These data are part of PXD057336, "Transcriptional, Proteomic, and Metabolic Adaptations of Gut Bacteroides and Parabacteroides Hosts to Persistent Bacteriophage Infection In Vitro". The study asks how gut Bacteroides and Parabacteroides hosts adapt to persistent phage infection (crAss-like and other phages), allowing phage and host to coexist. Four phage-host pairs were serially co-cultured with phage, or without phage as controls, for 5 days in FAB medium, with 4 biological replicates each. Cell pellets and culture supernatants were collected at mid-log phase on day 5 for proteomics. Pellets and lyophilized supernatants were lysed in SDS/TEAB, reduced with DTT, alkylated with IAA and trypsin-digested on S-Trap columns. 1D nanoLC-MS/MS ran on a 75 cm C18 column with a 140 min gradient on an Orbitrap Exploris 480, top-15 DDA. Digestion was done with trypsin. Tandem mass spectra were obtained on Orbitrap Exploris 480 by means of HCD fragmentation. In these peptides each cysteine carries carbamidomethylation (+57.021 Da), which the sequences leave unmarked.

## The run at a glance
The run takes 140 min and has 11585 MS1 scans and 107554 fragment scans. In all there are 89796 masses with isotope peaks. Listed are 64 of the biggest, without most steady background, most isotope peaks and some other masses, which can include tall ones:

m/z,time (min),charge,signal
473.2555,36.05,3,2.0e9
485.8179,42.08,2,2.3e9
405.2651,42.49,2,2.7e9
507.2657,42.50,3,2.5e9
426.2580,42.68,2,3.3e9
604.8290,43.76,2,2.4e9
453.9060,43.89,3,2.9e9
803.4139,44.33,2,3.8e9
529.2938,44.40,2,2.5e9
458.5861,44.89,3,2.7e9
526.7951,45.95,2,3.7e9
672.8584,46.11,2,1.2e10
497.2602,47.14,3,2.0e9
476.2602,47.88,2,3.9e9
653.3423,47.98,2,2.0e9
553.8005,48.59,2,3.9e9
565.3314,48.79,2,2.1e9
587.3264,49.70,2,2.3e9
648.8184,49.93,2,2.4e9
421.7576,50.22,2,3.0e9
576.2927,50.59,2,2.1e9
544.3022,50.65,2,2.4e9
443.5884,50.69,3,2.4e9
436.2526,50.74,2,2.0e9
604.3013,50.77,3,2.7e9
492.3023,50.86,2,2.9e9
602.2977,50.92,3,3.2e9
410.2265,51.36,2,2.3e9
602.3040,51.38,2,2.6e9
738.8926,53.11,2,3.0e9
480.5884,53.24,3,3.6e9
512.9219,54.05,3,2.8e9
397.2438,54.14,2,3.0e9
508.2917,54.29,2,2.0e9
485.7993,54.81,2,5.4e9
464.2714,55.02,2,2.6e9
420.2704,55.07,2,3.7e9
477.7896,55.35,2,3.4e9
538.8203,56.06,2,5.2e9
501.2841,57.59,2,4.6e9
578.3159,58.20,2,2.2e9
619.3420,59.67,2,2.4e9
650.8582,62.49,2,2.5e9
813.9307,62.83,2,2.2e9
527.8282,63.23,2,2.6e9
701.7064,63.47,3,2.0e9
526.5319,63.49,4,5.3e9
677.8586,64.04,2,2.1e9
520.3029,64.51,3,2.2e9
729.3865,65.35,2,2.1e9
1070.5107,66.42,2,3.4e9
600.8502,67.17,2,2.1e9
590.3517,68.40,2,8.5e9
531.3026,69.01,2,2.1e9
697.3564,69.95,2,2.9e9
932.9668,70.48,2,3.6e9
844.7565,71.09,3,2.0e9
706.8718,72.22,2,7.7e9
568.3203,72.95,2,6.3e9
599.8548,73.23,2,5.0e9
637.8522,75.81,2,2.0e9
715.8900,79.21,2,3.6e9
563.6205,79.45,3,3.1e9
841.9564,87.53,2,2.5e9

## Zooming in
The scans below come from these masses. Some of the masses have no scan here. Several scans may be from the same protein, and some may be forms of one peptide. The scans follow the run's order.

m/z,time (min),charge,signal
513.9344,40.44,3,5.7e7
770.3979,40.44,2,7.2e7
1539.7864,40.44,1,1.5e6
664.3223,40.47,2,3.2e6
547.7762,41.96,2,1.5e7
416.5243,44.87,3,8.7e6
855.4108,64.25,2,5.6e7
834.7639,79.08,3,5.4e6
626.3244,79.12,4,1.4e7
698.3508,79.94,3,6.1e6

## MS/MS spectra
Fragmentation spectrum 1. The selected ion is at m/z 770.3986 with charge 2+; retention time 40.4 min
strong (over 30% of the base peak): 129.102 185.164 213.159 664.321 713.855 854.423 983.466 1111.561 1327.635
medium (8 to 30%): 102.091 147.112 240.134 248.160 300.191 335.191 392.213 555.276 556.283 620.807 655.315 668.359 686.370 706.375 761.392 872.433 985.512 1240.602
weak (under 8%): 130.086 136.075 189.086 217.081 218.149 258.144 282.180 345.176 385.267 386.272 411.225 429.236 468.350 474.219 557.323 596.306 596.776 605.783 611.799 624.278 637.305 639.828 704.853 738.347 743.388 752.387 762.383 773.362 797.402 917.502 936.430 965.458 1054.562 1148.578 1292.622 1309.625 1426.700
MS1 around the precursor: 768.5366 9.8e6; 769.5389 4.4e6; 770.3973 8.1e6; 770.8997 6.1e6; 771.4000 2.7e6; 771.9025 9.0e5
Suggested sequence: IVSEKEGEIYGSTK [0.99]
Matched peaks: y1-H2O 129.102; y1-NH3 130.086; imm(Y) 136.075; y1 147.112; a2 185.164; int(ST) 189.086; b2 213.159; int(SE) 217.081; int(EK-H2O) 240.134; y2 248.160; int(EK) 258.144; b3-H2O 282.180; b3 300.191; y3 335.191; int(SEK) 345.176; y4 392.213; b4-H2O 411.225; b4 429.236; int(SEKE) 474.219; y5 555.276; y10^2+ 556.283; b5 557.323; y11-H2O^2+ 611.799; y11^2+ 620.807; y12-H2O^2+ 655.315; y12^2+ 664.321; y6 668.359; b6 686.370; y13-H2O^2+ 704.853; y13^2+ 713.855; b7 743.388; prec-H2O^2+ 761.392; y7 797.402; y8 854.423; b8 872.433; y9-H2O 965.458; y9 983.466; b9 985.512; y10 1111.561; b10 1148.578; y11 1240.602; b12 1292.622; y12-H2O 1309.625; y12 1327.635; y13 1426.700

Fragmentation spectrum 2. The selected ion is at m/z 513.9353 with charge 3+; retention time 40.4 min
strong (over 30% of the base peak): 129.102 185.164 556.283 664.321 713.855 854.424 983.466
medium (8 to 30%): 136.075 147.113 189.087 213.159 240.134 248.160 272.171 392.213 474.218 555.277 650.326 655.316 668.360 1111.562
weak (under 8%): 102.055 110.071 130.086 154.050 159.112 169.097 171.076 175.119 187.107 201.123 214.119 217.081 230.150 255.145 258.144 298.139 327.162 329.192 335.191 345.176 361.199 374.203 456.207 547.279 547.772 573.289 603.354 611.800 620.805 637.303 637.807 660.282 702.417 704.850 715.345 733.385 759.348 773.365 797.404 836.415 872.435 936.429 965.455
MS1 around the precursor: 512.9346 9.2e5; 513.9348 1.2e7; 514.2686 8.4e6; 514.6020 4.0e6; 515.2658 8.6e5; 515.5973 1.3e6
The same neutral mass as scan 1, at another charge and at about the same time. The peaks in common include scan 1's y7, y8, y9, y10, y10^2+, y11^2+, y12^2+ and y13^2+.
Suggested sequence: IVSEKEGEIYGSTK [0.99]
Matched peaks: imm(E) 102.055; y1-H2O 129.102; y1-NH3 130.086; imm(Y) 136.075; y1 147.113; int(VS-CO) 159.112; int(VS-H2O) 169.097; int(ST-H2O) 171.076; a2 185.164; int(VS) 187.107; int(ST) 189.087; b2 213.159; int(SE) 217.081; y2-H2O 230.150; int(EK-H2O) 240.134; y2 248.160; int(EK) 258.144; y3 335.191; int(SEK) 345.176; y4-H2O 374.203; y4 392.213; int(SEKE) 474.218; y10-H2O^2+ 547.279; y10-NH3^2+ 547.772; y5 555.277; y10^2+ 556.283; y11-H2O^2+ 611.800; y11^2+ 620.805; y12-H2O^2+ 655.316; y12^2+ 664.321; y6 668.360; y13-H2O^2+ 704.850; y13^2+ 713.855; y7 797.404; y8-H2O 836.415; y8 854.424; b8 872.435; y9-H2O 965.455; y9 983.466; y10 1111.562

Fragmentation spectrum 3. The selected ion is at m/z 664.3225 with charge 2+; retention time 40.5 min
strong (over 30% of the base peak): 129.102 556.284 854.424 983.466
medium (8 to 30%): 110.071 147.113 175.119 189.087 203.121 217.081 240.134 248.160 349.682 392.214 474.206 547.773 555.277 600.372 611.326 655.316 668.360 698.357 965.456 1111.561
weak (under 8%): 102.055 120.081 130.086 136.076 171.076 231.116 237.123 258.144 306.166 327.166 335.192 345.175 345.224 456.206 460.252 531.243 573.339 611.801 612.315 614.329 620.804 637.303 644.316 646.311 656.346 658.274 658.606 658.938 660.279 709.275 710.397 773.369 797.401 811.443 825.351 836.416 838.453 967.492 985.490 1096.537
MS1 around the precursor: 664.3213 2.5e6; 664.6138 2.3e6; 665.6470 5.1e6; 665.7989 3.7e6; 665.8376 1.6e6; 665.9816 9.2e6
Against scan 1, the neutral mass is about 212.15 Da lighter. The two peak together, so the shorter may have broken off the longer in the ion source. Shared peaks include scan 1's y5, y6, y7, y8, y9, y10, y10^2+ and y11^2+. Moved by the same mass: scan 1's b4 to 217.081 (b2 here), b5 to 345.175 (b3 here), b7 to 531.243 (b5 here), b8 to 660.279 (b6 here), b9 to 773.369 (b7 here).
Suggested sequence: SEKEGEIYGSTK [0.99]
Matched peaks: imm(E) 102.055; y1-H2O 129.102; y1-NH3 130.086; imm(Y) 136.076; y1 147.113; a2 189.087; b2 217.081; int(EK-H2O) 240.134; y2 248.160; int(EK) 258.144; b3-H2O 327.166; y3 335.192; b3 345.175; y4 392.214; b4-H2O 456.206; b5 531.243; y10-NH3^2+ 547.773; y5 555.277; y10^2+ 556.284; y11-H2O^2+ 611.801; y11^2+ 620.804; prec-H2O^2+ 655.316; b6 660.279; y6 668.360; b7 773.369; y7 797.401; y8-H2O 836.416; y8 854.424; y9-H2O 965.456; y9 983.466; y10 1111.561

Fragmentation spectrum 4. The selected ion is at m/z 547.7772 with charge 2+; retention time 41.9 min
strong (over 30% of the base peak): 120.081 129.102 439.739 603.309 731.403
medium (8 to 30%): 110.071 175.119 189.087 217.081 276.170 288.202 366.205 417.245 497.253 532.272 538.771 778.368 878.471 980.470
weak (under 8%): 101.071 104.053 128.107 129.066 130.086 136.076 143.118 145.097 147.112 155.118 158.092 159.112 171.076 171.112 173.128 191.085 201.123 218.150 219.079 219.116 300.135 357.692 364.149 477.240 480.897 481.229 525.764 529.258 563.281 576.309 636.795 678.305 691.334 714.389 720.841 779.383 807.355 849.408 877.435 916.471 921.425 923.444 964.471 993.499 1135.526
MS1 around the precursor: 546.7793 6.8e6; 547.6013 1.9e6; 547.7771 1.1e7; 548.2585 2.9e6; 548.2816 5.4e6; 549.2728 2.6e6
Suggested sequence: TDFKADEIR [0.99]
Matched peaks: imm(F) 120.081; y1-NH3 158.092; y1 175.119; a2 189.087; b2 217.081; int(FK) 276.170; y2 288.202; y6-NH3^2+ 357.692; b3 364.149; y6^2+ 366.205; y3 417.245; y7^2+ 439.739; y8^2+ 497.253; y4 532.272; prec-H2O^2+ 538.771; b5 563.281; y5 603.309; b6 678.305; y6 731.403; b7 807.355; y7 878.471; y8 993.499
Apparently also in the isolation window: MSVSDVSSQR (2+), giving b2 219.079; y4 477.240; y5 576.309; y6 691.334; y7 778.368; y8 877.435; y9 964.471

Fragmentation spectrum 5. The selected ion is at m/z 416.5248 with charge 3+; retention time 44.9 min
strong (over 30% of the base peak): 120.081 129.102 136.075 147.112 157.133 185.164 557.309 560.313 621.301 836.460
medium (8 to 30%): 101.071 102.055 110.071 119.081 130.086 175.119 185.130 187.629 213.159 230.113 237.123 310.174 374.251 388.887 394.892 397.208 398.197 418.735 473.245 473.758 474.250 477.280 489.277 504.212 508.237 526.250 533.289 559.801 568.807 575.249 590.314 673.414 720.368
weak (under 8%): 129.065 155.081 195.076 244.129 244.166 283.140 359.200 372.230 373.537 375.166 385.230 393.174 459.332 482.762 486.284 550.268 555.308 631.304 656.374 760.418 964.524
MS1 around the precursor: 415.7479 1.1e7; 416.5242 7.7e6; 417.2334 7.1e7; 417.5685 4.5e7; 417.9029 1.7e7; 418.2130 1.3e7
Suggested sequence: KDMEAFESYK [0.99]
Matched peaks: imm(E) 102.055; imm(F) 120.081; y1-H2O 129.102; y1-NH3 130.086; imm(Y) 136.075; y1 147.112; b2 244.129; y2 310.174; b3 375.166; y3 397.208; b4 504.212; y4-H2O 508.237; y4 526.250; b5 575.249

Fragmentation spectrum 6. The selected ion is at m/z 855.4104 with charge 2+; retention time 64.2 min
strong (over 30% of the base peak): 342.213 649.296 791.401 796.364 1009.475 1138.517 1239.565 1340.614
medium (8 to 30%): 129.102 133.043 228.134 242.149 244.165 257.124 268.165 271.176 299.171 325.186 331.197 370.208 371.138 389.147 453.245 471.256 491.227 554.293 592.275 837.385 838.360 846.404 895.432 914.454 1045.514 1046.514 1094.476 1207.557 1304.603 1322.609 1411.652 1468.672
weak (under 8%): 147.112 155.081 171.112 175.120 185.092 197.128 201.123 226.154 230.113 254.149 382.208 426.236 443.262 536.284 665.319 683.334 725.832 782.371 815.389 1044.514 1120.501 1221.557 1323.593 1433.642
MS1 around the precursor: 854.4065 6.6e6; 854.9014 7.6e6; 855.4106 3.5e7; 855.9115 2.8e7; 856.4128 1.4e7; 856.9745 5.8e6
Suggested sequence: AGLGATTENVFGTCSPK [0.99]
Matched peaks: y1-H2O 129.102; imm(C(cam)) 133.043; y1 147.112; int(GL) 171.112; int(SP) 185.092; y2-H2O 226.154; int(GLG) 228.134; int(GAT) 230.113; b3 242.149; y2 244.165; a4 271.176; b4 299.171; y3 331.197; a5 342.213; b5 370.208; a6 443.262; b6-H2O 453.245; b6 471.256; y4 491.227; b7-H2O 554.293; y5 592.275; y6 649.296; b8-H2O 683.334; y14-H2O^2+ 725.832; y15-H2O^2+ 782.371; y7 796.364; b9 815.389; prec-H2O^2+ 846.404; y8 895.432; b10 914.454; y9 1009.475; y10-H2O 1120.501; y10 1138.517; y11-H2O 1221.557; y11 1239.565; y12-H2O 1322.609; y12-NH3 1323.593; y12 1340.614; y13 1411.652; y14 1468.672

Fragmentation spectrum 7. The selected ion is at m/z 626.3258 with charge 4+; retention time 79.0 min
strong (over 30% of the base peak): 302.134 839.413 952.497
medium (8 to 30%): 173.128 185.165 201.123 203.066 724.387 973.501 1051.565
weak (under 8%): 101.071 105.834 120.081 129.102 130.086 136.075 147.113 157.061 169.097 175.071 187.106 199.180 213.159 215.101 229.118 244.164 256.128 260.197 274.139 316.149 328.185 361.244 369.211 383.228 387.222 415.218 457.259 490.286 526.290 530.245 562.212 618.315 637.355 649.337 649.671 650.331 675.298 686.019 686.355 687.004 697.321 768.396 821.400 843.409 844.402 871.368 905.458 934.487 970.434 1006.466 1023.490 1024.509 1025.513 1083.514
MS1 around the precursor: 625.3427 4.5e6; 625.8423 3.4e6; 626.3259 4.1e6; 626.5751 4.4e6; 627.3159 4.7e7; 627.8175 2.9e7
Suggested sequence: SLDLQPYVDKVSDEPLMKEAPK [0.90]
Matched peaks: imm(Q) 101.071; y1-H2O 129.102; y1-NH3 130.086; imm(Y) 136.075; y1 147.113; a2 173.128; b2 201.123; y2 244.164; b3 316.149; y8^2+ 457.259; y17^3+ 649.337; y17^3+ 13C 649.671; y6-NH3 686.355; y17^2+ 973.501

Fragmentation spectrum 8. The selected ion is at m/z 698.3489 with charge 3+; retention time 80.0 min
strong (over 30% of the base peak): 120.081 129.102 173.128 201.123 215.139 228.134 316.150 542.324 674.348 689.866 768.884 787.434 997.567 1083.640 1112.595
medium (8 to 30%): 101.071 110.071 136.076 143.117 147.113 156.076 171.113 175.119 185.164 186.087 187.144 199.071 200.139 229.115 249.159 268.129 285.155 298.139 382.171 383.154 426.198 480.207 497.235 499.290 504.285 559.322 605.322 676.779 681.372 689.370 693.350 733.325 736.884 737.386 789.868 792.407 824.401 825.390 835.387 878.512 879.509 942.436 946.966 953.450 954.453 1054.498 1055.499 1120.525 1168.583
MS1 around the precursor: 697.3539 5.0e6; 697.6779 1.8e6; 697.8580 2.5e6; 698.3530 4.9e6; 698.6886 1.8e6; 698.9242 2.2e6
Relative to scan 7, this peptide measures about 409.25 Da lighter. Shared peaks include that scan's b2, b3 and y1. Moved by the same mass, divided by the ion's charge: scan 7's y17^2+ to 768.884 (y13^2+ here).
Suggested sequence: SLDLQPYVDKVSDEPLM(+15.99)K [0.90]
Matched peaks: imm(Q) 101.071; y1-H2O 129.102; imm(Y) 136.076; y1 147.113; a2 173.128; b2 201.123; b3-H2O 298.139; b3 316.150; y4 504.285; y13-CH4SO^2+ 736.884; y13-CH4SO^2+ 13C 737.386; y13^2+ 768.884; y14-NH3^2+ 824.401; y7 835.387; y16^2+ 946.966

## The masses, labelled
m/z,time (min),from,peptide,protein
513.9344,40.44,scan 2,IVSEKEGEIYGSTK,Peptidase M16 inactive domain protein (A0A6N2WHT5)
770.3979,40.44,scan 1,IVSEKEGEIYGSTK,Peptidase M16 inactive domain protein (A0A6N2WHT5)
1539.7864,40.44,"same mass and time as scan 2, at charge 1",IVSEKEGEIYGSTK,Peptidase M16 inactive domain protein (A0A6N2WHT5)
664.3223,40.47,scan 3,SEKEGEIYGSTK,Peptidase M16 inactive domain protein (A0A6N2WHT5)
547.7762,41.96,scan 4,TDFKADEIR,Peptidase M16 inactive domain protein (A0A6N2WHT5)
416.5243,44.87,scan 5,KDMEAFESYK,Peptidase M16 inactive domain protein (A0A6N2WHT5)
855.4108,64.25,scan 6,AGLGATTENVFGTCSPK,Peptidase M16 inactive domain protein (A0A6N2WHT5)
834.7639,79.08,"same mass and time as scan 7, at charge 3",SLDLQPYVDKVSDEPLMKEAPK,Peptidase M16 inactive domain protein (A0A6N2WHT5)
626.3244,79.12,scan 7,SLDLQPYVDKVSDEPLMKEAPK,Peptidase M16 inactive domain protein (A0A6N2WHT5)
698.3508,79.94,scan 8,SLDLQPYVDKVSDEPLM(+15.99)K,Peptidase M16 inactive domain protein (A0A6N2WHT5)

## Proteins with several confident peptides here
- Scans 1, 2, 3, 4, 5, 6, 7 and 8: 7 peptides of Peptidase M16 inactive domain protein (BILFYP9_03459, A0A6N2WHT5, Bacteroides intestinalis). These scans cover residues 498-519, 523-536, 550-558, 611-627 and 645-654 of its 945 residues.